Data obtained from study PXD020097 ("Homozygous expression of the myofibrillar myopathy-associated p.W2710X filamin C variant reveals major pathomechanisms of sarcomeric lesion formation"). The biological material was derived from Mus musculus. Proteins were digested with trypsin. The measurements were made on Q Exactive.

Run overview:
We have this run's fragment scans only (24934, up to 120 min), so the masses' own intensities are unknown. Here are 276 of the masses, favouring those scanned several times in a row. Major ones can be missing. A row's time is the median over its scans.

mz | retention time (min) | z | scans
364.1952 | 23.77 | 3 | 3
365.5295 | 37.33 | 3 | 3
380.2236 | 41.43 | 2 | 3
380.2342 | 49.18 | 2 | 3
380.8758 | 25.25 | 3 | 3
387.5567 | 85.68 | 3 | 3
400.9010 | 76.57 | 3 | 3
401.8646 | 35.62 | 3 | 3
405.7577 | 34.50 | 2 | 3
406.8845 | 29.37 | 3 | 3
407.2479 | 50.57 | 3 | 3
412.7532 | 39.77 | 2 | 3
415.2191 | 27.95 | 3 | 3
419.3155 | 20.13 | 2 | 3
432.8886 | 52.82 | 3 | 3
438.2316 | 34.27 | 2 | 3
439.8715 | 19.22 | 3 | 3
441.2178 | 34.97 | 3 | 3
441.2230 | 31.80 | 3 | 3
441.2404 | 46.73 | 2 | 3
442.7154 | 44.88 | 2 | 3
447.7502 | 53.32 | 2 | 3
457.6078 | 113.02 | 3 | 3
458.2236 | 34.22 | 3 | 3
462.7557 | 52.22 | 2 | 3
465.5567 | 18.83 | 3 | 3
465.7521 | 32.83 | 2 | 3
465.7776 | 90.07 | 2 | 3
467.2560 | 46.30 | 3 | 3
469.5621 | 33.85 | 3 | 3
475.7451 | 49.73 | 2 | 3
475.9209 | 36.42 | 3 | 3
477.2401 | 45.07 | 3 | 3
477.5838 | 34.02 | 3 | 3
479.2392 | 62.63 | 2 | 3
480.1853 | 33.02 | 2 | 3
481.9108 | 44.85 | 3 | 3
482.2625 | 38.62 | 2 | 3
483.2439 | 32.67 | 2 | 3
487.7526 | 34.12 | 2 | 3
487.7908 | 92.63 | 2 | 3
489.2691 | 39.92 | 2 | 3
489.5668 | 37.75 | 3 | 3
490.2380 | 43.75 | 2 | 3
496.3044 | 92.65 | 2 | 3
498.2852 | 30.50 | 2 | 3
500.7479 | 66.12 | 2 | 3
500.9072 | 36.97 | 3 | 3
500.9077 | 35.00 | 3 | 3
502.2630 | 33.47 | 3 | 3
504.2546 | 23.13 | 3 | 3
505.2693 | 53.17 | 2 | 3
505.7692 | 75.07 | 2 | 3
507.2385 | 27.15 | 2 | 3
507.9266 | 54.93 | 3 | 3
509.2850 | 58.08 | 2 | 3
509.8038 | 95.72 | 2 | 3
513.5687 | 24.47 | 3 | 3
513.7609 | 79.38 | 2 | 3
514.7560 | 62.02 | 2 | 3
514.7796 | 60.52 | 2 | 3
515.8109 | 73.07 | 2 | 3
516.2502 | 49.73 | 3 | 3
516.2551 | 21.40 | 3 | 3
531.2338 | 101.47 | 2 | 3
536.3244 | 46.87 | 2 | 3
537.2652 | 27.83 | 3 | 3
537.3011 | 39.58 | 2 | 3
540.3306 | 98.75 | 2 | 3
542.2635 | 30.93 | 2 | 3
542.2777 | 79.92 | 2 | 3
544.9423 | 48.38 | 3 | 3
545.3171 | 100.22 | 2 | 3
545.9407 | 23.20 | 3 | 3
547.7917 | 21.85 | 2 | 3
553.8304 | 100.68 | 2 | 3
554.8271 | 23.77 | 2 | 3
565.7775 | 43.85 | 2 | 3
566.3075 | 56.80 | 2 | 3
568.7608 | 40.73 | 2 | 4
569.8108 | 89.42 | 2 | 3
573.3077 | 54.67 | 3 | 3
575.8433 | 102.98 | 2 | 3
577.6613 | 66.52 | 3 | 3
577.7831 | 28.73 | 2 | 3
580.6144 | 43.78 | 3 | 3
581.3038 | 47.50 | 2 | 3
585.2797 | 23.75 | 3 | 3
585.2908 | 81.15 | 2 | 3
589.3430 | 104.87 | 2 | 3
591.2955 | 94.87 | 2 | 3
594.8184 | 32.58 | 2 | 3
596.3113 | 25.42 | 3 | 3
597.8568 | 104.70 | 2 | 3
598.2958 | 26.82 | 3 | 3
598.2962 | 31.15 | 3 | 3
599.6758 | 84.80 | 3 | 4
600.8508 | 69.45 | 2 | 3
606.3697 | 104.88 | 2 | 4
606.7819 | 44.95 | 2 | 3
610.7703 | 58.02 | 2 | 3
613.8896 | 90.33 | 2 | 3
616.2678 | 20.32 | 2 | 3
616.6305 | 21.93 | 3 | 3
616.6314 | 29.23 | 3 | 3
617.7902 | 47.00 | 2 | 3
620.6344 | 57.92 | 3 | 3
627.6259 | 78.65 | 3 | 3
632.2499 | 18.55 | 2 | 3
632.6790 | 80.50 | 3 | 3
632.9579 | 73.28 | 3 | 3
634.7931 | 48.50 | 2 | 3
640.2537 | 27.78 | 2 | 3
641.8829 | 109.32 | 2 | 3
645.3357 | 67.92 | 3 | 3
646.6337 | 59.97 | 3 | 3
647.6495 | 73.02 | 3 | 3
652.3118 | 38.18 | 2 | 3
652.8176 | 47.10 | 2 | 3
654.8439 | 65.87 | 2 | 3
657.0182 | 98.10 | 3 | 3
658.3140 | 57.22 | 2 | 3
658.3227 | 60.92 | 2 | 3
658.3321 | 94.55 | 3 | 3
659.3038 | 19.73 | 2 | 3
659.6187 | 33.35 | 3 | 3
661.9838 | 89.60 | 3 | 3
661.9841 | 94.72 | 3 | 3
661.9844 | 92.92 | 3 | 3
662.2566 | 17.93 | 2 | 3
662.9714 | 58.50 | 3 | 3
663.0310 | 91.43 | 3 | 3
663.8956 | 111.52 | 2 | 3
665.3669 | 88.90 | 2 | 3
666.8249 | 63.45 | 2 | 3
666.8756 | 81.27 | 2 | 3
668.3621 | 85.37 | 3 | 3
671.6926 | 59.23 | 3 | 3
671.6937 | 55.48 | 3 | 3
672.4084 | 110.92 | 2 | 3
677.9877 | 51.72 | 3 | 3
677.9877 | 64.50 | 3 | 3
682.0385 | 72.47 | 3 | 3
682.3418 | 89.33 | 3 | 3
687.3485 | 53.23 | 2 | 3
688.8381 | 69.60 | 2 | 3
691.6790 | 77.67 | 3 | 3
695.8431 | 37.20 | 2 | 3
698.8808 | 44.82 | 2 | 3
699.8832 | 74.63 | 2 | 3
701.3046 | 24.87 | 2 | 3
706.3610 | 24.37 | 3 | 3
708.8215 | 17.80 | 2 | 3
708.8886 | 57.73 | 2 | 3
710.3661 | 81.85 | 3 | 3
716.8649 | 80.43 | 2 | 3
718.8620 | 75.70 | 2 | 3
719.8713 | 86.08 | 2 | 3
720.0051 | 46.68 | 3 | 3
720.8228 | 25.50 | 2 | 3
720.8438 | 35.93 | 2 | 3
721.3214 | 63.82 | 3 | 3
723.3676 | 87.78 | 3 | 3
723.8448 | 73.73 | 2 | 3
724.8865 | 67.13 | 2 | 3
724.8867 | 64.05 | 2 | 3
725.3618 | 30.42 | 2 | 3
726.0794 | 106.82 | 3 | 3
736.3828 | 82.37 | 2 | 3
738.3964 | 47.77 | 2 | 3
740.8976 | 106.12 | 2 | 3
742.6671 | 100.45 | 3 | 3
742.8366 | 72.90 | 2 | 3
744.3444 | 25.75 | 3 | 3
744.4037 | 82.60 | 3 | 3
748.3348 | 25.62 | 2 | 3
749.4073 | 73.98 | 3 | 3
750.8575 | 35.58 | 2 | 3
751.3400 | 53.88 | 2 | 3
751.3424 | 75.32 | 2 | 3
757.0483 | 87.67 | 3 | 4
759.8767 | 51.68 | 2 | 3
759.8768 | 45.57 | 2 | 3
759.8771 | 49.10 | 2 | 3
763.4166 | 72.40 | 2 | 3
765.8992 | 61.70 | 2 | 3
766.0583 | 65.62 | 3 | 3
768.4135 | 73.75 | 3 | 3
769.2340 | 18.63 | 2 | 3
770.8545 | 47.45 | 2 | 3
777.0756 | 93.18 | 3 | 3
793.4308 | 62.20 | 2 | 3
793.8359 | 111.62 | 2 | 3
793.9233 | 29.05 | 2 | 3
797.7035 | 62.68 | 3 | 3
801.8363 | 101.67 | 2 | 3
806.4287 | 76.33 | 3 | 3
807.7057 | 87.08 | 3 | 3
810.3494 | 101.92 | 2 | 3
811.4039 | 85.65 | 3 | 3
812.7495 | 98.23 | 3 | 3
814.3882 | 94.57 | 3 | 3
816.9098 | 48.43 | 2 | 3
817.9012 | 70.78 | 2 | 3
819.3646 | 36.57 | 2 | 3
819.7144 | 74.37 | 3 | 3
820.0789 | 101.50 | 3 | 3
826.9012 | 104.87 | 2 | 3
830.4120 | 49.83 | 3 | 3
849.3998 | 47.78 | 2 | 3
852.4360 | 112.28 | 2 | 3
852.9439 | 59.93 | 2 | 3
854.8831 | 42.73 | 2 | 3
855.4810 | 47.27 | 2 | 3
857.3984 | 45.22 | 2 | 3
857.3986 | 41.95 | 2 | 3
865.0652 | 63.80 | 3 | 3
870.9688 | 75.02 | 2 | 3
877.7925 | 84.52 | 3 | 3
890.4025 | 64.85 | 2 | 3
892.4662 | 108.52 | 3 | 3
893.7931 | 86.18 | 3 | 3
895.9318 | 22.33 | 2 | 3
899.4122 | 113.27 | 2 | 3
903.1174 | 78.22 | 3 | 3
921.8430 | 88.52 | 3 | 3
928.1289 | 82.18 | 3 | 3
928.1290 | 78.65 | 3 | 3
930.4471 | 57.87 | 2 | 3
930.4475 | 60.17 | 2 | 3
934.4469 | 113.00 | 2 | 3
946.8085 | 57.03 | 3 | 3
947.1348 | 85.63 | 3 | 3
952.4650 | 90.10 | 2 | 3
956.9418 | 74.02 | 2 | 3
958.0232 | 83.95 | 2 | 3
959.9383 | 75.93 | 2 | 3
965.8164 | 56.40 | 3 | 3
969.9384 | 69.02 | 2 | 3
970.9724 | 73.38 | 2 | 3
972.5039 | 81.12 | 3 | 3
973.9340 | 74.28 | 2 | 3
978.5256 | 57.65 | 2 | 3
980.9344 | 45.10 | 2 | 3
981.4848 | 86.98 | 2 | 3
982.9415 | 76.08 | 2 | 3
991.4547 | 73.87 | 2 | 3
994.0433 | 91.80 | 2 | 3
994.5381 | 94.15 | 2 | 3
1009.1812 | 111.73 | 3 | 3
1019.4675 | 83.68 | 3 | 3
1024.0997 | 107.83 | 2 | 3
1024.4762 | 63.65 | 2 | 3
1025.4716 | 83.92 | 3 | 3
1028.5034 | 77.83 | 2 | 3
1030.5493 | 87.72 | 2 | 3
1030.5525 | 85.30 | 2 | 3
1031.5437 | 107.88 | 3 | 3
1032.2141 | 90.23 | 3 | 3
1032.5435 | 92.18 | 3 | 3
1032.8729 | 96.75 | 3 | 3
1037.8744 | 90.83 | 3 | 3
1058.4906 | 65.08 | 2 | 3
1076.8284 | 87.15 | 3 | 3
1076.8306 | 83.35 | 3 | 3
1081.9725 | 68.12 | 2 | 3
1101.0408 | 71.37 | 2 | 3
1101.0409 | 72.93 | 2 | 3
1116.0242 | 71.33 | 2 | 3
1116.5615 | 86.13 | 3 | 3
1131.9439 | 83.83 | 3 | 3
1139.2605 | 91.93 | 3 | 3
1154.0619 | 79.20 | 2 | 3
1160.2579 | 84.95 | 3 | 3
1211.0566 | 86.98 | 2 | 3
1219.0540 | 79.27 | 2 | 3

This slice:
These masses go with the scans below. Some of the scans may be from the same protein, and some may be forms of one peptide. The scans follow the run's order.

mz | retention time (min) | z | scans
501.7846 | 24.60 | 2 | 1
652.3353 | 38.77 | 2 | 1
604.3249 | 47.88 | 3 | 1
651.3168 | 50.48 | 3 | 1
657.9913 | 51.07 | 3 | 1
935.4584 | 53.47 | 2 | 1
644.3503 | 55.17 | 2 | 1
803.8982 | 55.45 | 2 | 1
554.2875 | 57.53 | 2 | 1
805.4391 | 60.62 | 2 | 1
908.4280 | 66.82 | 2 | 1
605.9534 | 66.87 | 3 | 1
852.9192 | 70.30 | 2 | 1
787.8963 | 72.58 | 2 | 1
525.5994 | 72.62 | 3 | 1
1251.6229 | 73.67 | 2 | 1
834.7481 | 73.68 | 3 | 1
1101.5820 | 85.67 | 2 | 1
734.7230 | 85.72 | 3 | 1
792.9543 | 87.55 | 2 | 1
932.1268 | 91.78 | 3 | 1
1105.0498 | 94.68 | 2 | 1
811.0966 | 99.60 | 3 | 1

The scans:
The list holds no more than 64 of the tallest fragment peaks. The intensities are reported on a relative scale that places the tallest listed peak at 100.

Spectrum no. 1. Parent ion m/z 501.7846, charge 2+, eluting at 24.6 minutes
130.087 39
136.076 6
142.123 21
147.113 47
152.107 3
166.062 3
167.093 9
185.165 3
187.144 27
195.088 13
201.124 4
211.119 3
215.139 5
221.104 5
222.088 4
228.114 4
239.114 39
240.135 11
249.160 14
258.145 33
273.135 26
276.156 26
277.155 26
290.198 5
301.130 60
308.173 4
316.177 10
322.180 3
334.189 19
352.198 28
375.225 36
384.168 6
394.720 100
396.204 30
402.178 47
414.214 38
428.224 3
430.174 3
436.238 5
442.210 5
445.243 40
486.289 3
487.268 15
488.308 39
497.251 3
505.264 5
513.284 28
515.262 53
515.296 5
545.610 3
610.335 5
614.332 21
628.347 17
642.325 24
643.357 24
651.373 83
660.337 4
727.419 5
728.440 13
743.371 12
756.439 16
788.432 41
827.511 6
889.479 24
Assignment: ITHYIVEK - 0.99
Explained peaks:
394.72 y6++
651.37 y5+
301.13 internal-HY
515.26 b4+
147.11 y1+
402.18 internal-THY
788.43 y6+
445.24 y7++
488.31 y4+
130.09 y1-NH3+
239.11 internal-TH
414.21 internal-HYI
375.23 y3+
258.15 y2-H2O+
513.28 internal-HYIV
352.20 b3+
187.14 a2+
273.14 internal-HY-CO
277.16 internal-YI
276.16 y2+
889.48 y7+
334.19 b3-H2O+
628.35 b5+
487.27 a4+
249.16 internal-YI-CO
384.17 internal-THY-H2O
136.08 immonium Y
215.14 b2+
505.26 internal-YIVE
221.10 internal-TH-H2O
436.24 y7-H2O++
727.42 b6+
610.34 b5-H2O+
497.25 b4-H2O+
211.12 internal-TH-CO

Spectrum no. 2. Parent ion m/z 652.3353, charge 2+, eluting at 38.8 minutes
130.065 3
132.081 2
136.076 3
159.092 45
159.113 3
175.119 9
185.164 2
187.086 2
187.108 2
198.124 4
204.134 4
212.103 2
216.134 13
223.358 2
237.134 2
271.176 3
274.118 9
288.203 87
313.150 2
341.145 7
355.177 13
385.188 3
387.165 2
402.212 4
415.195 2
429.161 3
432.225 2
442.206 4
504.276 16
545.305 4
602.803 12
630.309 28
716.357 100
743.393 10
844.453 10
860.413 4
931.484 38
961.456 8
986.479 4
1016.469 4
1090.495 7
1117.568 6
Assignment: VSWSKPDTDLR - 0.99
Explained peaks:
716.36 y6+
288.20 y2+
159.09 immonium W
931.48 y8+
504.28 y4+
355.18 b3-H2O+
216.13 internal-SK
602.80 y10++
844.45 y7+
175.12 y1+
274.12 internal-SW
1117.57 y9+
442.21 b4-H2O+
198.12 internal-SK-H2O
1016.47 b9+
402.21 internal-WSK
271.18 y2-NH3+
429.16 internal-PDTD
159.11 a2+
187.11 b2+

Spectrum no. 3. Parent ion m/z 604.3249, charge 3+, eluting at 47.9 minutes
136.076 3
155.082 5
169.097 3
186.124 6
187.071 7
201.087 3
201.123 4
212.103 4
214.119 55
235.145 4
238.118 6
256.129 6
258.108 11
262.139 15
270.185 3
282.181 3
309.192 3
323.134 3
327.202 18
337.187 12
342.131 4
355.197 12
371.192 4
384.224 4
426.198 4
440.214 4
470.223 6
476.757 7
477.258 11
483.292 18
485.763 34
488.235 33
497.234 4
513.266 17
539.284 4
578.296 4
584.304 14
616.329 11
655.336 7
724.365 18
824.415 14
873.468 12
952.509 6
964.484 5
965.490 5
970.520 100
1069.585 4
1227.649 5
Assignment: [+57.0215]-VGLGEAASVPGTVKPEDK - 0.75
Explained peaks:
970.52 y9+
214.12 b2+
485.76 y9++
488.24 y4+
483.29 internal-PGTVK
724.37 b8-H2O+
327.20 b3+
513.27 b5+
262.14 y2+
584.30 b6+
824.42 b17-NH3++
355.20 internal-KPE
873.47 y8+
337.19 internal-KPE-H2O
616.33 y5+
258.11 internal-GEA
655.34 b7+
187.07 internal-GE
476.76 y9-H2O++
186.12 a2+
238.12 internal-PGT-H2O
952.51 y9-H2O+
256.13 internal-PGT
470.22 y4-H2O+
1227.65 y12+
155.08 internal-PG
1069.59 y10+
342.13 internal-PED
384.22 b4+
201.12 internal-TV
371.19 internal-LGEA
309.19 b3-H2O+
201.09 internal-EA

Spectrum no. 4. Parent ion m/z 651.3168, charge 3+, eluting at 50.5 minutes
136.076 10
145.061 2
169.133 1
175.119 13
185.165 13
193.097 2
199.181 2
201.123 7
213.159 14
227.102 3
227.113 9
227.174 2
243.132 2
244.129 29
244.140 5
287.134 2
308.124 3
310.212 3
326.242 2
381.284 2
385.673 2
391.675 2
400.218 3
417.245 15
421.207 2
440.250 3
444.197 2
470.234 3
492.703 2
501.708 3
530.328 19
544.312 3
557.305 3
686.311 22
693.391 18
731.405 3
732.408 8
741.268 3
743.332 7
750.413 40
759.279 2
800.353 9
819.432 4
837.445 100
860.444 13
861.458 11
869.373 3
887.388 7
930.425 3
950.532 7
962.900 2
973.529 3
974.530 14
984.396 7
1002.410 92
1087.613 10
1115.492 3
Assignment: SRPETDGGSDISGYIIER - 0.99
Explained peaks:
837.45 y7+
1002.41 b10+
750.41 y6+
686.31 b6+
530.33 y4+
693.39 y5+
417.25 y3+
175.12 y1+
136.08 immonium Y
227.11 b2-NH3+
800.35 b8+
732.41 y6-H2O+
201.12 internal-IS
950.53 y8+
743.33 b7+
887.39 b9+
984.40 b10-H2O+
244.14 b2+
819.43 y7-H2O+
1115.49 b11+
308.12 internal-SGY
869.37 b9-H2O+
227.10 internal-PE
400.22 y3-NH3+
470.23 b4+
501.71 b10++
199.18 internal-II-CO
287.13 y2-NH3+
444.20 b9++
391.68 b8-H2O++
421.21 internal-ISGY
492.70 b10-H2O++
227.17 internal-II
145.06 internal-GS
243.13 internal-IE

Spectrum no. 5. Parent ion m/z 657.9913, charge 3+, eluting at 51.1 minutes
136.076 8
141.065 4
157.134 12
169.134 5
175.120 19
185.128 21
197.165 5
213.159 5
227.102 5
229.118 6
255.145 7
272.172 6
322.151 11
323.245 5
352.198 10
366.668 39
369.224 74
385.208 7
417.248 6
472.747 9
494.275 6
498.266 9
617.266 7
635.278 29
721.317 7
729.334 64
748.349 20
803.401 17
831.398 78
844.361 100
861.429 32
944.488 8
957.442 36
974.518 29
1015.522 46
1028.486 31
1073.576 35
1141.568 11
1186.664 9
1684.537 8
Assignment: PSHPSEPVLAIDAC[+57.0215]EPPR - 0.99
Explained peaks:
844.36 y7+
831.40 b8+
369.22 y3+
729.33 y6+
1015.52 b10+
366.67 b7++
957.44 y8+
1028.49 y9+
635.28 b6+
185.13 internal-LA
175.12 y1+
803.40 a8+
157.13 internal-LA-CO
1141.57 y10+
322.15 b3+
352.20 y3-NH3+
472.75 b9++
498.27 y4+
944.49 b9+
255.15 y2-NH3+
617.27 b6-H2O+
272.17 y2+
229.12 internal-ID
213.16 internal-VL
227.10 internal-EP

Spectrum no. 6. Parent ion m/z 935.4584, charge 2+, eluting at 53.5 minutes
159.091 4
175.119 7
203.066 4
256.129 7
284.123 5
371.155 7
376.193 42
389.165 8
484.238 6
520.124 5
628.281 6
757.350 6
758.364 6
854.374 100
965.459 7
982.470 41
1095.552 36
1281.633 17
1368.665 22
Assignment: DSVSLSWLKPEHDGGSR - 0.99
Explained peaks:
854.37 y8+
376.19 y4+
982.47 y9+
1095.55 y10+
1368.67 y12+
1281.63 y11+
389.17 b4+
371.16 b4-H2O+
175.12 y1+
757.35 b7-H2O+
484.24 b5-H2O+
628.28 y6+
284.12 b3-H2O+
203.07 b2+
159.09 immonium W

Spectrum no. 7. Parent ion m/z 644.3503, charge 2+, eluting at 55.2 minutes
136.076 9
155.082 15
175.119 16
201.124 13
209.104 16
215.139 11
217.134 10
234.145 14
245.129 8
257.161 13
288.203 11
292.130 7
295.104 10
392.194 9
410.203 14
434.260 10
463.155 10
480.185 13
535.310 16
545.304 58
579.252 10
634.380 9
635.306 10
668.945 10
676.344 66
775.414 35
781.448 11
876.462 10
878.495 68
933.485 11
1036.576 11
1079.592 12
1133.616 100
Assignment: GPPGTPFVTSISK - 0.99
Explained peaks:
1133.62 y11+
878.50 y8+
535.31 y5+
155.08 b2+
234.15 y2+
410.20 b5+
201.12 internal-VT
781.45 y7+
1036.58 y10+
217.13 internal-PF-CO
434.26 y4+
634.38 y6+
392.19 b5-H2O+
245.13 internal-PF

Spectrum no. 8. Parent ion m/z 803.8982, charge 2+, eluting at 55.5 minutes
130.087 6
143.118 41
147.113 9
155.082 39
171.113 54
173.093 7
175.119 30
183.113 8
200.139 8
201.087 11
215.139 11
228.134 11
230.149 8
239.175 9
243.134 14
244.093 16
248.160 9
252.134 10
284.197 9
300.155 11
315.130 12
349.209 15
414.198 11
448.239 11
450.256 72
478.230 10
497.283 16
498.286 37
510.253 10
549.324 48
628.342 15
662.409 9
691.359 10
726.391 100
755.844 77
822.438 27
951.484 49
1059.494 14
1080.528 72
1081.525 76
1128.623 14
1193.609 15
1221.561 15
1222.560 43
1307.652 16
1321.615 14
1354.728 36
Assignment: VAENLEEC[+57.0215]IVTTTK - 0.90
Explained peaks:
1081.53 y9+ iso1
450.26 y4+
1080.53 y9+
171.11 b2+
951.48 y8+
549.32 y5+
143.12 a2+
822.44 y7+
1307.65 y11+
244.09 internal-EN
1193.61 y10+
349.21 y3+
243.13 internal-LE
315.13 internal-AEN
201.09 internal-AE
414.20 b4+
300.16 b3+
215.14 internal-LE-CO
228.13 internal-NL
510.25 b5-NH3+
662.41 y6+
147.11 y1+
248.16 y2+
230.15 y2-H2O+
200.14 internal-NL-CO
173.09 internal-AE-CO
130.09 y1-NH3+

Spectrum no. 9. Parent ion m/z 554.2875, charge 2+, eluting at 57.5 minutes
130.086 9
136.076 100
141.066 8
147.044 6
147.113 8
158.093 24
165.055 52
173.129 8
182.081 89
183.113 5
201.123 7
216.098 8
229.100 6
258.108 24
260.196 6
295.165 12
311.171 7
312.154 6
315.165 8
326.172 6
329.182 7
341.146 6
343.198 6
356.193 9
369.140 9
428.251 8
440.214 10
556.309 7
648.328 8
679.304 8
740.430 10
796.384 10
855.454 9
Assignment: VTNLQEGAIY - 0.99
Explained peaks:
136.08 immonium Y
182.08 y1+
258.11 internal-QE
295.17 y2+
796.38 b8-NH3+
356.19 internal-NLQ
315.17 b3+
173.13 a2+
216.10 internal-TN
428.25 b4+
556.31 b5+
201.12 b2+
329.18 internal-TNL
311.17 internal-TNL-H2O
183.11 b2-H2O+

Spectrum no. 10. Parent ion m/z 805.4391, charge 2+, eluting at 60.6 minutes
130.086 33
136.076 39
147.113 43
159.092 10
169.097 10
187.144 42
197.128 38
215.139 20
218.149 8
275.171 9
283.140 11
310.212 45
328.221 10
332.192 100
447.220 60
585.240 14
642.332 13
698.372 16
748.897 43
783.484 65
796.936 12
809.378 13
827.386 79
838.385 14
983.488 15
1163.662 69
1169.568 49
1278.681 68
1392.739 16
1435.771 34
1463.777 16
Assignment: ITLLWRPPADDGGAK - 0.99
Explained peaks:
332.19 y4+
827.39 y9+
1163.66 b10+
1278.68 b11+
783.48 b6+
447.22 y5+
1169.57 y11+
310.21 b3-H2O+
147.11 y1+
748.90 y14++
187.14 a2+
197.13 b2-H2O+
1435.77 a14+
130.09 y1-NH3+
215.14 b2+
1463.78 b14+
698.37 y13++
1392.74 b13+
983.49 y10+
809.38 y9-H2O+
169.10 internal-PA
328.22 b3+
159.09 immonium W
275.17 y3+
218.15 y2+

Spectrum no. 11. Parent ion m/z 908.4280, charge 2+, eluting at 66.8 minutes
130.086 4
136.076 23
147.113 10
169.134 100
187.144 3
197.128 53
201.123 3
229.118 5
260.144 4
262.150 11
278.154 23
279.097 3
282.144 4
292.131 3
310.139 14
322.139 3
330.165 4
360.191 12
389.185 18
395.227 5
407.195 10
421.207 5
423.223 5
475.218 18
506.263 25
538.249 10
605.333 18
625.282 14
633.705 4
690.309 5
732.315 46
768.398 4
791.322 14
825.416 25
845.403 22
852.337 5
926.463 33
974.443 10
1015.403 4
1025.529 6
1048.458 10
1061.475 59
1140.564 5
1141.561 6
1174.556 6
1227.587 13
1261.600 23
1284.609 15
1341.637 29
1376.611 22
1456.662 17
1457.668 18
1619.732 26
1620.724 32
Assignment: PVYDGGSDVTGYVVEMK - 0.99
Explained peaks:
169.13 a2+
197.13 b2+
926.46 y8+
1620.72 y15+ iso1
1341.64 y13+
1619.73 y15+
825.42 y7+
506.26 y4+
278.15 y2+
136.08 immonium Y
1457.67 y14+ iso1
475.22 b4+
389.19 y3-H2O+
605.33 y5+
1456.66 y14+
1284.61 y12+
791.32 b8+
1227.59 y11+
360.19 b3+
407.20 y3+
1048.46 b11+
147.11 y1+
1025.53 y9+
1141.56 y10+ iso1
1140.56 y10+
421.21 internal-VTGY
229.12 internal-VE
130.09 y1-NH3+
768.40 y6+
260.14 y2-H2O+
201.12 internal-VT
322.14 internal-TGY
279.10 internal-YD

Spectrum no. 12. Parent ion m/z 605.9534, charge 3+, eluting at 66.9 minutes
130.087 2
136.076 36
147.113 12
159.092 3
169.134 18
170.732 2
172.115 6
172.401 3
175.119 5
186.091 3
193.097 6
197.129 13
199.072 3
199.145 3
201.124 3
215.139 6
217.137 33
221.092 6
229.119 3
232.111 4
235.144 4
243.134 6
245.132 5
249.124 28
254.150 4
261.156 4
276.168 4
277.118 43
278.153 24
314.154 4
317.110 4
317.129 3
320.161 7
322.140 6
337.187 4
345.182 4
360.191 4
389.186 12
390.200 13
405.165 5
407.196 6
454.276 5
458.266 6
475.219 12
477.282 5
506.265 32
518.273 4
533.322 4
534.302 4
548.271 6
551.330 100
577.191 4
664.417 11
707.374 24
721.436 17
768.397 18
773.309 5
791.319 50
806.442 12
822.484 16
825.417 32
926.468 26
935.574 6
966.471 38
The same neutral mass as scan 11, in a different charge state and at about the same time. The peaks in common include scan 11's b8+, y1+, y2+, y3+, y4+, y6+, y7+ and y8+.
Assignment: PVYDGGSDVTGYVVEMK - 0.99
Explained peaks:
791.32 b8+
136.08 immonium Y
825.42 y7+
506.27 y4+
926.47 y8+
278.15 y2+
768.40 y6+
169.13 a2+
197.13 b2+
475.22 b4+
389.19 y3-H2O+
147.11 y1+
320.16 internal-GYV
322.14 internal-TGY
407.20 y3+
773.31 b8-H2O+
360.19 b3+
317.11 internal-DGGS
130.09 y1-NH3+

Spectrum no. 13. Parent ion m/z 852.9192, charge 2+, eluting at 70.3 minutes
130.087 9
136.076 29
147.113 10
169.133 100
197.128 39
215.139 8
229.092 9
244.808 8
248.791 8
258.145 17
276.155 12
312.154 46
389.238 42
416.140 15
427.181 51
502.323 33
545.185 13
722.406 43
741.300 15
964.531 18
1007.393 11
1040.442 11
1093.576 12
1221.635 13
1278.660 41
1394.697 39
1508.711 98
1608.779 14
Assignment: PVDDGGAEIEGYILEK - 0.99
Explained peaks:
169.13 a2+
1508.71 y14+
427.18 b4+
312.15 b3+
722.41 y6+
389.24 y3+
1278.66 y12+
197.13 b2+
502.32 y4+
136.08 immonium Y
964.53 y8+
258.15 y2-H2O+
741.30 b8+
1221.64 y11+
1093.58 y9+
276.16 y2+
1040.44 b11+
147.11 y1+
130.09 y1-NH3+

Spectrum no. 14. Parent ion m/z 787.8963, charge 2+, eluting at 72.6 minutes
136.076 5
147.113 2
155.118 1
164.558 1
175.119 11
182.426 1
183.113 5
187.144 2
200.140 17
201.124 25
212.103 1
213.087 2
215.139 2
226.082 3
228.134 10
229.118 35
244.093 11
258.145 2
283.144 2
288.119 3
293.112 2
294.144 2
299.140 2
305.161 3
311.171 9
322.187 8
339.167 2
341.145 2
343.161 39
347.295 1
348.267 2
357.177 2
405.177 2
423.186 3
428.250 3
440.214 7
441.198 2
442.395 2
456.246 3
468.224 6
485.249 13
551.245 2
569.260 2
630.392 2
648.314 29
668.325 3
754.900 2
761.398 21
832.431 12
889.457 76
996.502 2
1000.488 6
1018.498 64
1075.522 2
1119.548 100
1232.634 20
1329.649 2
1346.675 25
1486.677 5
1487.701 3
Assignment: VENLTEGAIYYFR - 0.99
Explained peaks:
1119.55 y9+
889.46 y7+
1018.50 y8+
343.16 b3+
229.12 b2+
648.31 y4+
201.12 a2+
1346.68 y11+
761.40 y5+
1232.63 y10+
200.14 internal-NL-CO
485.25 y3+
832.43 y6+
175.12 y1+
244.09 internal-EN
228.13 internal-NL
322.19 y2+
468.22 y3-NH3+
1000.49 y8-H2O+
136.08 immonium Y
226.08 internal-EN-H2O
428.25 a4+
305.16 y2-NH3+
456.25 b4+
288.12 internal-TEG
668.33 b6-H2O+
215.14 internal-LT
1329.65 y11-NH3+
339.17 internal-ENL-H2O
357.18 internal-ENL
187.14 internal-LT-CO

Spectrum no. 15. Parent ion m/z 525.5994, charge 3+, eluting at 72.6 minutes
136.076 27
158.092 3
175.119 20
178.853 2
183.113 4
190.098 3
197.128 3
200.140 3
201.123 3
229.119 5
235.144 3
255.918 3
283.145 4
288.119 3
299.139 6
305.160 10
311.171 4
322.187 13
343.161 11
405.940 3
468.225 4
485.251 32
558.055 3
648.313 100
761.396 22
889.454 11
Same neutral mass as scan 14, in a different charge state and at about the same time. Recurring here: scan 14's b2+, b3+, y1+, y2+, y3+, y4+, y5+ and y7+.
Assignment: VENLTEGAIYYFR - 0.99
Explained peaks:
648.31 y4+
485.25 y3+
136.08 immonium Y
761.40 y5+
175.12 y1+
322.19 y2+
343.16 b3+
889.45 y7+
305.16 y2-NH3+
229.12 b2+
468.23 y3-NH3+
201.12 a2+
288.12 internal-TEG
158.09 y1-NH3+

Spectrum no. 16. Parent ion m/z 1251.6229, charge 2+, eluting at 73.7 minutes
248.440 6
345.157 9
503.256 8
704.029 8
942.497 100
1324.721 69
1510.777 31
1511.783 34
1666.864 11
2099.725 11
Assignment: IC[+57.0215]AFNTEGVGEPATIPGSVVAQER - 0.90
Explained peaks:
942.50 y9+
1324.72 y13+
1511.78 y15+ iso1
1510.78 y15+
1666.86 y17+
345.16 b3+
503.26 y4+

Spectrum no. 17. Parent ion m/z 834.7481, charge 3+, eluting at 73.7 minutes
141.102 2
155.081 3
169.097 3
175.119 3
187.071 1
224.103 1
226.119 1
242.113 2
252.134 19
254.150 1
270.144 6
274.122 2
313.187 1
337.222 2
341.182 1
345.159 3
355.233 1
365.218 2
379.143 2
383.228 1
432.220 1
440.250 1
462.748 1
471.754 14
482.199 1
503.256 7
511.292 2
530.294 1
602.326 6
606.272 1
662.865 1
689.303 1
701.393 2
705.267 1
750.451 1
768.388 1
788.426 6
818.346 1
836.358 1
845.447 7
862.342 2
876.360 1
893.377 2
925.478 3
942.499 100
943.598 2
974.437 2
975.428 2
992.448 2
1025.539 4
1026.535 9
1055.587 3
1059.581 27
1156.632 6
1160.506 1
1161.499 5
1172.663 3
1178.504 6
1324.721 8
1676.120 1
Same neutral mass as scan 16, at another charge and at about the same time. Shared peaks include that scan's b3+, y4+, y9+ and y13+.
Assignment: IC[+57.0215]AFNTEGVGEPATIPGSVVAQER - 0.99
Explained peaks:
942.50 y9+
252.13 y4++
471.75 y9++
1324.72 y13+
845.45 y8+
503.26 y4+
270.14 internal-PAT
1156.63 y11+
788.43 y7+
602.33 y5+
1178.50 b11+
175.12 y1+
345.16 b3+
1055.59 y10+
155.08 internal-PG
169.10 internal-PA
925.48 y9-NH3+
274.12 b2+
893.38 b8+
379.14 internal-C[+57.0215]AF
975.43 b9-NH3+
701.39 y6+
974.44 b9-H2O+
992.45 b9+
141.10 internal-PA-CO
242.11 internal-PGS
818.35 b7-H2O+
1160.51 b11-H2O+
341.18 internal-PGSV
606.27 b5+
462.75 y9-H2O++
836.36 b7+
689.30 b6-H2O+
876.36 b8-NH3+
432.22 y3+
224.10 internal-PGS-H2O
662.87 y13++
187.07 internal-EG
440.25 internal-PGSVV
383.23 internal-PATI

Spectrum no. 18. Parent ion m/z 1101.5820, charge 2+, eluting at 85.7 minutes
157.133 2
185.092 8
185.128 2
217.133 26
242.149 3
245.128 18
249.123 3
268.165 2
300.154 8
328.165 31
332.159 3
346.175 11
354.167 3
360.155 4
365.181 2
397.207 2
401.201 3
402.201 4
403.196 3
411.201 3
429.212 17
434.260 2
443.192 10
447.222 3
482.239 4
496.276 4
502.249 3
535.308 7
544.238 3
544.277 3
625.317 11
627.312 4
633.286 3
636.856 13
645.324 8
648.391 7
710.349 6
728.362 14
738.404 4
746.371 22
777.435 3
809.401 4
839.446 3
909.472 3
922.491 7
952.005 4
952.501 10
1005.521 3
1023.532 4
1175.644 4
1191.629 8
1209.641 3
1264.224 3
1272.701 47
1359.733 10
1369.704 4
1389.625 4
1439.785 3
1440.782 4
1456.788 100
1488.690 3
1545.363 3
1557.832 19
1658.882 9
Assignment: ALDPFTTPSPPTSLEITSVTK - 0.99
Explained peaks:
1456.79 y14+
1272.70 y12+
328.17 internal-PFT-H2O
217.13 internal-PF-CO
746.37 b7+
1557.83 y15+
245.13 internal-PF
728.36 b7-H2O+
636.86 y12++
625.32 internal-PPTSLE
346.18 internal-PFT
1359.73 y13+
1658.88 y16+
300.15 b3+
645.32 b6+
185.09 internal-PS
535.31 y5+
648.39 y6+
952.01 y18++
1175.64 y11+
360.16 internal-DPF
627.31 b6-H2O+
496.28 internal-PPTSL
777.44 y7+
544.28 b5+
249.12 internal-FT
447.22 internal-PFTT
397.21 b4+
434.26 y4+
185.13 b2+
157.13 a2+

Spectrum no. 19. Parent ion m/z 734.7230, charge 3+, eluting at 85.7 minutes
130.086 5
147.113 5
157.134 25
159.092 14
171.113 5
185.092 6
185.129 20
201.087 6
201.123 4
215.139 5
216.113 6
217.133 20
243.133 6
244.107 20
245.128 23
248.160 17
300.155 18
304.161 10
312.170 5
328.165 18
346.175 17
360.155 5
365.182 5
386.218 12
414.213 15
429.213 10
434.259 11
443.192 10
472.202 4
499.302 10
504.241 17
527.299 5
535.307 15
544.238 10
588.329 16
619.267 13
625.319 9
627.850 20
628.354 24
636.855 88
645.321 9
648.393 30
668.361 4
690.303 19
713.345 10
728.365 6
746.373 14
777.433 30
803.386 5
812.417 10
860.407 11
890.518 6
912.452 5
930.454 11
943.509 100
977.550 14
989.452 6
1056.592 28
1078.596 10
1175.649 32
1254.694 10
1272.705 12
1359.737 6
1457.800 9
The same neutral mass as scan 18, at another charge and at about the same time. Recurring here: that scan's y4+, y5+, y6+, y7+, y11+, y12+, y12++ and y13+.
Assignment: ALDPFTTPSPPTSLEITSVTK - 0.99
Explained peaks:
636.86 y12++
1175.65 y11+
777.43 y7+
648.39 y6+
157.13 a2+
628.35 y12-H2O++ iso1
245.13 internal-PF
217.13 internal-PF-CO
185.13 b2+
627.85 y12-H2O++
328.17 internal-PFT-H2O
300.16 b3+
248.16 y2+
346.18 internal-PFT
588.33 y11++
535.31 y5+
977.55 y9+
746.37 b7+
1272.71 y12+
434.26 y4+
930.45 b9+
1078.60 y10+
1254.69 y12-H2O+
625.32 internal-PPTSLE
645.32 b6+
243.13 internal-LE
728.37 b7-H2O+
185.09 internal-PS
1359.74 y13+
890.52 y8+
360.16 internal-DPF
147.11 y1+
215.14 internal-IT
912.45 b9-H2O+
130.09 y1-NH3+
201.12 internal-SL
Another precursor seems to contribute: GIGWLPLGSLEAEK, 2+, precursor 735.40. Ions: b2+ 171.11, b4+ 414.21, b5+ 527.30, y9+ 943.51, y10+ 1056.59

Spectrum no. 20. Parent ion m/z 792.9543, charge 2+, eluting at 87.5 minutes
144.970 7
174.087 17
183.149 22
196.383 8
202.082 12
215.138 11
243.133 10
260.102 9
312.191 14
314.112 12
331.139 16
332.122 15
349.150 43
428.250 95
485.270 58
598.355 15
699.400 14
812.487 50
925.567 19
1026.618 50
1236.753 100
Assignment: NSFPITIITLGPPSK - 0.99
Explained peaks:
1236.75 y12+
428.25 y4+
485.27 y5+
812.49 y8+
1026.62 y10+
349.15 b3+
925.57 y9+
174.09 a2+
331.14 b3-H2O+
332.12 b3-NH3+
598.36 y6+
699.40 y7+
312.19 internal-PIT
202.08 b2+
215.14 internal-IT

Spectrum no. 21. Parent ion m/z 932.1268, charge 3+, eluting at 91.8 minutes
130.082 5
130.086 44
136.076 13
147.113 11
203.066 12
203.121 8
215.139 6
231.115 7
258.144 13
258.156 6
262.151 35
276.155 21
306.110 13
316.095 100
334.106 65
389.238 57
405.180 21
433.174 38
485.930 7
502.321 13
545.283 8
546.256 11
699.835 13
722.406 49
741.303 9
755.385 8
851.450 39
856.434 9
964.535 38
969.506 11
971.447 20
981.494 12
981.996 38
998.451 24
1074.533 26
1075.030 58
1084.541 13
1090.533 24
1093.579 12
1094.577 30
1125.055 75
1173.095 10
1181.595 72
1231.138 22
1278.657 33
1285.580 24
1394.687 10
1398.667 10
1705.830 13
Compared with scan 13, this peptide measures about 1089.53 Da heavier. The peaks in common include scan 13's y1+, y2+, y3+, y4+, y6+, y8+, y9+ and y12+.
Assignment: DSMVLTWTRPVDDGGAEIEGYILEK - 0.99
Explained peaks:
316.10 b3-H2O+
1125.06 y20++
1181.60 y21++
334.11 b3+
1075.03 y19++ iso1
389.24 y3+
722.41 y6+
130.09 y1-NH3+
851.45 y7+
964.54 y8+
433.17 b4+
1278.66 y12+
1074.53 y19++
1090.53 b9+
1231.14 y22++
405.18 a4+
276.16 y2+
136.08 immonium Y
258.14 y2-H2O+
502.32 y4+
306.11 a3+
981.49 y18++
1093.58 y9+
203.07 b2+
546.26 b5+
147.11 y1+
1173.10 y21-NH3++
203.12 internal-MV-CO
545.28 internal-TWTR
231.12 internal-MV
215.14 internal-LT
258.16 internal-TR

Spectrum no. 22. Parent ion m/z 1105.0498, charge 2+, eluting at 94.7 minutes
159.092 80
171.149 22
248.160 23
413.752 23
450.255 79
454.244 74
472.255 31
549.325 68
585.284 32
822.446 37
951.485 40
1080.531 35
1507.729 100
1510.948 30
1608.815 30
Compared with scan 8, this peptide measures about 602.30 Da heavier. Recurring here: that scan's y2+, y4+, y5+, y7+, y8+ and y9+.
Assignment: VVWSMVAENLEEC[+57.0215]IVTTTK - 0.90
Explained peaks:
1507.73 y13+
159.09 immonium W
450.26 y4+
454.24 b4-H2O+
549.33 y5+
951.49 y8+
822.45 y7+
1080.53 y9+
585.28 b5-H2O+
472.26 b4+
248.16 y2+
171.15 a2+

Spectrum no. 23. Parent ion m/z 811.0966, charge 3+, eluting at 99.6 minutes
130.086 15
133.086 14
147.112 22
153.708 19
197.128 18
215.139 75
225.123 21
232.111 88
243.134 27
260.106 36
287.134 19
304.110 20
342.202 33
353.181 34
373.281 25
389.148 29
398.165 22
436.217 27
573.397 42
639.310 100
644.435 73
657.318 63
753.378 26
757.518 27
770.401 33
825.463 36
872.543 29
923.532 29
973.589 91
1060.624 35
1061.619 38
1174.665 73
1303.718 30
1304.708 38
Assignment: ELQTNALVC[+57.0215]VENSTDLASILIK - 0.99
Explained peaks:
639.31 b6-H2O+
973.59 y9+
232.11 internal-VC[+57.0215]-CO
215.14 a2+
1174.67 y11+
644.44 y6+
657.32 b6+
573.40 y5+
1061.62 y10+ iso1
260.11 internal-VC[+57.0215]
1060.62 y10+
353.18 b3-H2O+
770.40 b7+
1303.72 y12+
872.54 y8+
389.15 internal-C[+57.0215]VE
757.52 y7+
243.13 b2+
753.38 b7-NH3+
373.28 y3+
147.11 y1+
225.12 b2-H2O+
287.13 internal-TNA
130.09 y1-NH3+

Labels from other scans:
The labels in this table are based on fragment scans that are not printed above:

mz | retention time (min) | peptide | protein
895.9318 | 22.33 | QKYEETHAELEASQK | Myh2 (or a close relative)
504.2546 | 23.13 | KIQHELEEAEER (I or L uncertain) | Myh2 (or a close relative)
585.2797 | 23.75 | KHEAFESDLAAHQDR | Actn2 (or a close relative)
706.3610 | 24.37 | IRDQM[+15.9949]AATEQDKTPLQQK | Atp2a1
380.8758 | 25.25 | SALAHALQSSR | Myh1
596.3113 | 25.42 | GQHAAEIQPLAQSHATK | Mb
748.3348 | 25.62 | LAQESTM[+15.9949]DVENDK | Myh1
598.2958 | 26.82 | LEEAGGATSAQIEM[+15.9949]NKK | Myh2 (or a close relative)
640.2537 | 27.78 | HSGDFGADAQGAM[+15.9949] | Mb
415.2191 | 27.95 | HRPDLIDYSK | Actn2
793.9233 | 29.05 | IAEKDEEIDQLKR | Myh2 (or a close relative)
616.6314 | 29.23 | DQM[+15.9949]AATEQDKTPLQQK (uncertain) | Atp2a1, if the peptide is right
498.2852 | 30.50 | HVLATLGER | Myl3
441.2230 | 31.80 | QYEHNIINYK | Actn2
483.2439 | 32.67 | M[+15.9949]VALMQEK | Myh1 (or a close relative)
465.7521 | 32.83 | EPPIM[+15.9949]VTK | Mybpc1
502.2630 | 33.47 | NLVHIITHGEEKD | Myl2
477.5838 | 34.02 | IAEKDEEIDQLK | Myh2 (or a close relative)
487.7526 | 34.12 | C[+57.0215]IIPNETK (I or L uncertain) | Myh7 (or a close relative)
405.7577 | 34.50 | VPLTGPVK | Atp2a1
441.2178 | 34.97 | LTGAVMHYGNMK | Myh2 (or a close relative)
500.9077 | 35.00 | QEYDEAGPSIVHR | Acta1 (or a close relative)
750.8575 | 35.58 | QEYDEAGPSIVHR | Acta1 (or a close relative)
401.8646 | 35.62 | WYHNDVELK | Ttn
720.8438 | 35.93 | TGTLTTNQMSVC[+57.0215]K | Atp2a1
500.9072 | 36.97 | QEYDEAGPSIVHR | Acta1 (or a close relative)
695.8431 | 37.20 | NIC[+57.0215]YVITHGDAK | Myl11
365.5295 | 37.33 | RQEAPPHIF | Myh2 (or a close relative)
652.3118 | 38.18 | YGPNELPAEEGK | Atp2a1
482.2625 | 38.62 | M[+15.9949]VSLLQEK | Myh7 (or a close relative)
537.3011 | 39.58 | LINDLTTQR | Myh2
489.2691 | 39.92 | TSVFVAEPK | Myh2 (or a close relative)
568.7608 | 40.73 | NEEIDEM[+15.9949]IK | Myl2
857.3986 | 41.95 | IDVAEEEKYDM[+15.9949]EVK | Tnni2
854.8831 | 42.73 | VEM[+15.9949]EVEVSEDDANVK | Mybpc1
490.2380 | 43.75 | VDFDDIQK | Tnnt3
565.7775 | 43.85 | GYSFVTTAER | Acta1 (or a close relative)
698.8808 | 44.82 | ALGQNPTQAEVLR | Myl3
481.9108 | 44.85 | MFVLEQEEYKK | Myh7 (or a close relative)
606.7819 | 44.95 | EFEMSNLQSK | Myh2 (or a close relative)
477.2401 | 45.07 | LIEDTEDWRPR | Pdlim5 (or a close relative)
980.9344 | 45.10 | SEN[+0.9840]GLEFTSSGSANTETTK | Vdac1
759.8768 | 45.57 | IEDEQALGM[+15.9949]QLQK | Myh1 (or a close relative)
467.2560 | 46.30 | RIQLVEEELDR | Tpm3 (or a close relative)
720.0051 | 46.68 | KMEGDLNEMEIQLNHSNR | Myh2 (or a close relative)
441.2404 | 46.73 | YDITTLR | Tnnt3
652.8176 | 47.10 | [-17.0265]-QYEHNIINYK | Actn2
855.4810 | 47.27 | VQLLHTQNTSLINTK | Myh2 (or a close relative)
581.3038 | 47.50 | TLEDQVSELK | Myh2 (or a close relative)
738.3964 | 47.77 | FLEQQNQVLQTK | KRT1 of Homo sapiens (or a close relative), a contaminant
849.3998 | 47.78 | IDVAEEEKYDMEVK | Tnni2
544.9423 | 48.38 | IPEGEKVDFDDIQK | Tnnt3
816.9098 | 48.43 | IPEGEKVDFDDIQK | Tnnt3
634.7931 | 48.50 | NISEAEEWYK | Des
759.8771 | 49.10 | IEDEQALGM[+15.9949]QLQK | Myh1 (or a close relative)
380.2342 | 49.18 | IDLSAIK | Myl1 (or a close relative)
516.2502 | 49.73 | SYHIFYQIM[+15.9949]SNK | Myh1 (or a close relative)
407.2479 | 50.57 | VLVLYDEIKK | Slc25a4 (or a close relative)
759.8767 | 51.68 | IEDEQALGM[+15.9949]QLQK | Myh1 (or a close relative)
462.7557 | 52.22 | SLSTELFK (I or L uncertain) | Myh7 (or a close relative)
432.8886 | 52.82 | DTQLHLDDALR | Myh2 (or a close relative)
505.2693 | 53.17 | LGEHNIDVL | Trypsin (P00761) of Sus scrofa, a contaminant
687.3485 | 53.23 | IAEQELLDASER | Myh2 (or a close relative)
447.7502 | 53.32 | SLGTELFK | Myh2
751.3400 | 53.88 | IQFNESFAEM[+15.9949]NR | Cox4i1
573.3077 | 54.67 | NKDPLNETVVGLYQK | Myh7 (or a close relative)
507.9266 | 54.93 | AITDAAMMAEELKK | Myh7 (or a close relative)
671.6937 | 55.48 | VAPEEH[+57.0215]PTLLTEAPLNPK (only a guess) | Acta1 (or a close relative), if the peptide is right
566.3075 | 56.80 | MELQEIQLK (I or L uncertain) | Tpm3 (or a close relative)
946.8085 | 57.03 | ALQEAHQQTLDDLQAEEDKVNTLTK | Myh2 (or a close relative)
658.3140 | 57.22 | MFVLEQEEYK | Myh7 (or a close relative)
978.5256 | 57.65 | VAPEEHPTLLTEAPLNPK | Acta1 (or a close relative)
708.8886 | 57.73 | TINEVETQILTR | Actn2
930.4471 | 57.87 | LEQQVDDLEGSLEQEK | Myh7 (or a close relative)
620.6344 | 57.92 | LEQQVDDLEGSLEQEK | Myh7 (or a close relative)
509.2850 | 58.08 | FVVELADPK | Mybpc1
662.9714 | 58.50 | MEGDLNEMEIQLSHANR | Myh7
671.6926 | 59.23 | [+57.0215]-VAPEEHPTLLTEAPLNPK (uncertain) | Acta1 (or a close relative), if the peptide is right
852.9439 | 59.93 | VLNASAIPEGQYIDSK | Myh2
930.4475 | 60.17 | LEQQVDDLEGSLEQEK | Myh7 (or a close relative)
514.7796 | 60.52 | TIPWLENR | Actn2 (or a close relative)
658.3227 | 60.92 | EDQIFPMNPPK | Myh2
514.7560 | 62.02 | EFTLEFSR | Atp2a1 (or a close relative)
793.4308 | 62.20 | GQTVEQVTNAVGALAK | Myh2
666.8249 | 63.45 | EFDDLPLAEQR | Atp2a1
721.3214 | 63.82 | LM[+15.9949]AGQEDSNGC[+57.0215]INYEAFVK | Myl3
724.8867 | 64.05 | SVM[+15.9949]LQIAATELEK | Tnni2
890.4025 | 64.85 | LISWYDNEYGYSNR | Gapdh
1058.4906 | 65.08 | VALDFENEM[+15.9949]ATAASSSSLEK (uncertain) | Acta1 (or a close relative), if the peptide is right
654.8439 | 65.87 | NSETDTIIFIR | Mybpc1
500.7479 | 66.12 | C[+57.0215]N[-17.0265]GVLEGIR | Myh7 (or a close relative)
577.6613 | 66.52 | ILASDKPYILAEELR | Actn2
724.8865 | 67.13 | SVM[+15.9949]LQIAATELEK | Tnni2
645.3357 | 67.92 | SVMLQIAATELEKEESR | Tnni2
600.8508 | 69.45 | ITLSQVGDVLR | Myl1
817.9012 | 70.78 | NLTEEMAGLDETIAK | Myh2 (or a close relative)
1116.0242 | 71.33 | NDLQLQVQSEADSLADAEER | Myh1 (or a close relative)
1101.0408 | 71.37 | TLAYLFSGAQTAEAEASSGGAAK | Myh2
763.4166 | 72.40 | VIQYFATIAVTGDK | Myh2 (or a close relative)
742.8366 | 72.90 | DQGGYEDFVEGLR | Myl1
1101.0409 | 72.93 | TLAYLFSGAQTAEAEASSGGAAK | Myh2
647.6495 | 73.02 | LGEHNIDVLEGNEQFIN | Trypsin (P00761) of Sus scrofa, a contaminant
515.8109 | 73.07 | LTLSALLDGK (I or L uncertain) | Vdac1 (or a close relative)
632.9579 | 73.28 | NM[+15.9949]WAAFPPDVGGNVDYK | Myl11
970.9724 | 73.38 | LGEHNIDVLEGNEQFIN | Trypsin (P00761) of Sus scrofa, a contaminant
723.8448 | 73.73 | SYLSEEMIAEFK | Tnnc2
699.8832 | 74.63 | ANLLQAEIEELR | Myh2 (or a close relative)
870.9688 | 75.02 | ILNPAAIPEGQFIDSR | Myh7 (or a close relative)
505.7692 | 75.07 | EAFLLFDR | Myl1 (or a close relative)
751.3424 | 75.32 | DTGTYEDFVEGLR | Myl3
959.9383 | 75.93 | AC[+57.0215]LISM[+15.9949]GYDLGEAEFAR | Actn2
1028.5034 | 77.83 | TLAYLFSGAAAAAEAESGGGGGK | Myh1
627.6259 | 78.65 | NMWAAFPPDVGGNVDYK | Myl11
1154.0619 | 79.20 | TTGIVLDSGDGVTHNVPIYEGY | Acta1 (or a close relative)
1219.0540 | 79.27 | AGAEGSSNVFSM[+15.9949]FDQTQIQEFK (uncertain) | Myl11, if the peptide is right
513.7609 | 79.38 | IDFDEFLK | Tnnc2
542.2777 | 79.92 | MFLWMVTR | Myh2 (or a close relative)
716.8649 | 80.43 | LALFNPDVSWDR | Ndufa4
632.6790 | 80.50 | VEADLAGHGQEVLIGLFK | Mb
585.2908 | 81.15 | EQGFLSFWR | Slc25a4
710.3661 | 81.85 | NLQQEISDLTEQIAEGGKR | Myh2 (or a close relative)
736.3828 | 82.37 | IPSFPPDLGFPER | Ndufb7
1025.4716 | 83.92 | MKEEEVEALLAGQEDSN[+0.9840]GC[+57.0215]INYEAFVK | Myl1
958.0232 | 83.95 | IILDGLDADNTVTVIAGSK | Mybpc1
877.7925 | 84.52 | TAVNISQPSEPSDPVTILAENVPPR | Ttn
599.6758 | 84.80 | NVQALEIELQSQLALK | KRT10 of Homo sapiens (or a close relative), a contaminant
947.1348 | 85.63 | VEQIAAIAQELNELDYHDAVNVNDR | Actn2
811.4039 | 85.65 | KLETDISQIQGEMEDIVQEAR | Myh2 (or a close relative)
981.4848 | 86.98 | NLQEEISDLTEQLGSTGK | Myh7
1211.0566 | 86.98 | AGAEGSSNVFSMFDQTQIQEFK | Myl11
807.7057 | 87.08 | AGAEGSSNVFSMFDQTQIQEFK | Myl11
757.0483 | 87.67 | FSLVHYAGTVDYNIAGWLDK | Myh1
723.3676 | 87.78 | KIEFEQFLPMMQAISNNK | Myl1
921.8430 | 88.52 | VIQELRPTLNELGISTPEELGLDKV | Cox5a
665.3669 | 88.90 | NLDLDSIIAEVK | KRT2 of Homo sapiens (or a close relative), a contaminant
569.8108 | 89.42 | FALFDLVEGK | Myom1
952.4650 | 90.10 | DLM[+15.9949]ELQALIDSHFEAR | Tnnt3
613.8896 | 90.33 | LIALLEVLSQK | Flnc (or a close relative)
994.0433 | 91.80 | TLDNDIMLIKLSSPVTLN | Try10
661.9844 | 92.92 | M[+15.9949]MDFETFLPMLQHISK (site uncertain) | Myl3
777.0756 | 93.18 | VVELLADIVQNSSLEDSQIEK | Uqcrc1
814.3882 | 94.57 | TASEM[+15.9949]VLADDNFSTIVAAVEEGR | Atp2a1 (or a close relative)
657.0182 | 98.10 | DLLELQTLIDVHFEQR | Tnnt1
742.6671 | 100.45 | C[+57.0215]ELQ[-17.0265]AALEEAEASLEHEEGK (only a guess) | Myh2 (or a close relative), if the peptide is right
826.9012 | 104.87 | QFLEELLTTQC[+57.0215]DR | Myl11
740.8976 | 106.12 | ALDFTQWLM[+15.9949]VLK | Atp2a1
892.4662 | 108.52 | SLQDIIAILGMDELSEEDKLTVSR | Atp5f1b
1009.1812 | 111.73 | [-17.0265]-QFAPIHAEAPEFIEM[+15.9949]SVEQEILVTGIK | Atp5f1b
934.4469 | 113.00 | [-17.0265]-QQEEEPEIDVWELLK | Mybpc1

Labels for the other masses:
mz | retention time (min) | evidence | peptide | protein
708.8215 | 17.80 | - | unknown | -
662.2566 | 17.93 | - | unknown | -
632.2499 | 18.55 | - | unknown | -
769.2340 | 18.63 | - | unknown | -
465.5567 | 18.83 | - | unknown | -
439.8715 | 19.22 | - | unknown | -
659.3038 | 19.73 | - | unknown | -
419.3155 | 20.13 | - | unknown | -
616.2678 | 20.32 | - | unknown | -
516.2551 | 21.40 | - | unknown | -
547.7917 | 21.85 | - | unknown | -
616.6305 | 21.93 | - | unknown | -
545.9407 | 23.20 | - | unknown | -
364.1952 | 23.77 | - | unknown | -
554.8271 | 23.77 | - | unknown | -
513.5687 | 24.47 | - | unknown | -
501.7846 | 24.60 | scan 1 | ITHYIVEK | Ttn
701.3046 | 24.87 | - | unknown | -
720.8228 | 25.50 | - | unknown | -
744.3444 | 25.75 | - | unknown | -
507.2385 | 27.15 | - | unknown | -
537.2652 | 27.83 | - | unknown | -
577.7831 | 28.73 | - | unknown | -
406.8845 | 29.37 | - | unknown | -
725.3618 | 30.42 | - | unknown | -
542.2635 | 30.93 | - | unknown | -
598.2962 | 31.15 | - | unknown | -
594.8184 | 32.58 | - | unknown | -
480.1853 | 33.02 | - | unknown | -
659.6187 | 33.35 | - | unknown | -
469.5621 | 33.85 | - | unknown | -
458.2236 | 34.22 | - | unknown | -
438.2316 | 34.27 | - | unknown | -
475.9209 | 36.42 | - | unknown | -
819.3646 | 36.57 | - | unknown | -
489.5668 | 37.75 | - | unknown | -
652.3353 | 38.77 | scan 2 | VSWSKPDTDLR | Ttn
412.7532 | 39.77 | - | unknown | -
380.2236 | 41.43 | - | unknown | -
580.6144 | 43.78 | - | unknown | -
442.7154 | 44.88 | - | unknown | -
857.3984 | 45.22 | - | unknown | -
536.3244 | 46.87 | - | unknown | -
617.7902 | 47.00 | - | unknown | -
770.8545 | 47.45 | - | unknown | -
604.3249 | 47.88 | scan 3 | [+57.0215]-VGLGEAASVPGTVKPEDK (uncertain) | Ttn, if the peptide is right
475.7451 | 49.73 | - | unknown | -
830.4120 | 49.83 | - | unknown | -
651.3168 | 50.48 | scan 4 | SRPETDGGSDISGYIIER | Ttn
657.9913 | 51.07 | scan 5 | PSHPSEPVLAIDAC[+57.0215]EPPR | Ttn
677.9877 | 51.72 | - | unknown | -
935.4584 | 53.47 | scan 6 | DSVSLSWLKPEHDGGSR | Ttn
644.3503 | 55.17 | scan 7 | GPPGTPFVTSISK | Ttn
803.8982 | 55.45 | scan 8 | VAENLEEC[+57.0215]IVTTTK | Ttn
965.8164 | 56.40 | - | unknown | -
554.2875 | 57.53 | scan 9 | VTNLQEGAIY | Ttn
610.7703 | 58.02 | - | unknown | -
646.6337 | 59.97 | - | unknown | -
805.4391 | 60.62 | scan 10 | ITLLWRPPADDGGAK | Ttn
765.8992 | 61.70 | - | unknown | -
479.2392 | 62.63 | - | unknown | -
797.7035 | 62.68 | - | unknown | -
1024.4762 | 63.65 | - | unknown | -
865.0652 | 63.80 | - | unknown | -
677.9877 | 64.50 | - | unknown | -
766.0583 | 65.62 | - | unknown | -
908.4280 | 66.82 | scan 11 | PVYDGGSDVTGYVVEMK | Ttn
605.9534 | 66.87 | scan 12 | PVYDGGSDVTGYVVEMK | Ttn
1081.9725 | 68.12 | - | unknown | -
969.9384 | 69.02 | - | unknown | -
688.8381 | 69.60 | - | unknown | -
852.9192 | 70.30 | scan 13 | PVDDGGAEIEGYILEK | Ttn
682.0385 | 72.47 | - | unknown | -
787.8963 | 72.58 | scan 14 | VENLTEGAIYYFR | Ttn
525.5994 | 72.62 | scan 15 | VENLTEGAIYYFR | Ttn
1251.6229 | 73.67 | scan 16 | IC[+57.0215]AFNTEGVGEPATIPGSVVAQER | Ttn
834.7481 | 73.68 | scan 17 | IC[+57.0215]AFNTEGVGEPATIPGSVVAQER | Ttn
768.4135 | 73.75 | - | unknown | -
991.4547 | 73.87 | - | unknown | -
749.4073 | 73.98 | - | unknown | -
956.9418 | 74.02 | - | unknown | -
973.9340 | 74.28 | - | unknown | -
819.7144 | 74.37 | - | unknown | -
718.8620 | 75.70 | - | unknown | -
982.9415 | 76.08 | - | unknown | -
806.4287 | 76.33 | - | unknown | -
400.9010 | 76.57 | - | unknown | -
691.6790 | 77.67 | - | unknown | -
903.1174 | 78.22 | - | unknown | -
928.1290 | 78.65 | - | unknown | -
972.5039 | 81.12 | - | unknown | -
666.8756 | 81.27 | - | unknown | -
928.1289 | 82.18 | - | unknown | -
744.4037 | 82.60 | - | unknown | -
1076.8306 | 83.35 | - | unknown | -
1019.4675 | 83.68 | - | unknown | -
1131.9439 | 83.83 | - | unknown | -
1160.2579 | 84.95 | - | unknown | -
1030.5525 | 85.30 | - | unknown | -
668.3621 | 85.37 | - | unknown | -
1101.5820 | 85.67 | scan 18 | ALDPFTTPSPPTSLEITSVTK | Ttn
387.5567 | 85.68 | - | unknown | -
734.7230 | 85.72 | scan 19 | ALDPFTTPSPPTSLEITSVTK | Ttn
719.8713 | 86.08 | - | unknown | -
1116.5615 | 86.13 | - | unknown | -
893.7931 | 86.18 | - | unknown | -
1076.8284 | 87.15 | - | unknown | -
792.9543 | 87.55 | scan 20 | NSFPITIITLGPPSK | Ttn
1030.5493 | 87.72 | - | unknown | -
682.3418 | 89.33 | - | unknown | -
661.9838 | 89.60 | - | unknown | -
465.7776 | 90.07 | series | likely an ethoxylated polymer, one of a series 44.026 Da apart in neutral mass | -
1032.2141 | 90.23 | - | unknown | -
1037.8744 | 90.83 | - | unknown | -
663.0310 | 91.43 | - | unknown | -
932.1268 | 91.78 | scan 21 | DSMVLTWTRPVDDGGAEIEGYILEK | Ttn
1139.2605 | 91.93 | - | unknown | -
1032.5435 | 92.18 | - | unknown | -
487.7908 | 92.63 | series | likely an ethoxylated polymer, one of a series 44.026 Da apart in neutral mass | -
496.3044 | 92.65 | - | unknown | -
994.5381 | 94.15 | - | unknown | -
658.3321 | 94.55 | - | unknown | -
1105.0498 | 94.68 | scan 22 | VVWSMVAENLEEC[+57.0215]IVTTTK | Ttn
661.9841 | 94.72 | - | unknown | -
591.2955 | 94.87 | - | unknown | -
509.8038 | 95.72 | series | likely an ethoxylated polymer, one of a series 44.026 Da apart in neutral mass | -
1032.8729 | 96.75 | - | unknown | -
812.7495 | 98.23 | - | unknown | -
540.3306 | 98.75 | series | likely an ethoxylated polymer, one of a series 44.026 Da apart in neutral mass | -
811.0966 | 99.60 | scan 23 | ELQTNALVC[+57.0215]VENSTDLASILIK | Ttn
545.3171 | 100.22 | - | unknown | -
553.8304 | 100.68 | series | likely an ethoxylated polymer, one of a series 44.026 Da apart in neutral mass | -
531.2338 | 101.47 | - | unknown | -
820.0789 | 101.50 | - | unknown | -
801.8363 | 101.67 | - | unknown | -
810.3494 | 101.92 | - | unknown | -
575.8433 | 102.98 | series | likely an ethoxylated polymer, one of a series 44.026 Da apart in neutral mass | -
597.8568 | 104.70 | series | likely an ethoxylated polymer, one of a series 44.026 Da apart in neutral mass | -
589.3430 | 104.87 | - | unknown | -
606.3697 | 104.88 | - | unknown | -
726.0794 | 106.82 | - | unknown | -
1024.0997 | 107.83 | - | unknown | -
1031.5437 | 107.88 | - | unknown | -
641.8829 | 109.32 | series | likely an ethoxylated polymer, one of a series 44.026 Da apart in neutral mass | -
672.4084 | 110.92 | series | likely an ethoxylated polymer, one of a series 44.026 Da apart in neutral mass | -
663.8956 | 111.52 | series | likely an ethoxylated polymer, one of a series 44.026 Da apart in neutral mass | -
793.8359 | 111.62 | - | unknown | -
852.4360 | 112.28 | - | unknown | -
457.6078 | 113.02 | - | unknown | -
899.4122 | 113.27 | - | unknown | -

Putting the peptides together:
- Scans 1, 2, 4, 5, 6, 7, 8, 9, 10, 11, 12, 13, 14, 15, 16, 17, 18, 19, 20, 21, 22 and 23: 18 peptides of Titin (Ttn, A2ASS6). These scans cover residues 25965-25977, 26295-26307, 26705-26729, 26867-26890, 27765-27785, 27793-27810, 28007-28017, 28127-28136, 28178-28194, 28544-28561, 28701-28722, 28772-28794, 28800-28818, 28979-28995 and 29434-29448 of its 35213 residues. Scan 3 may belong here too.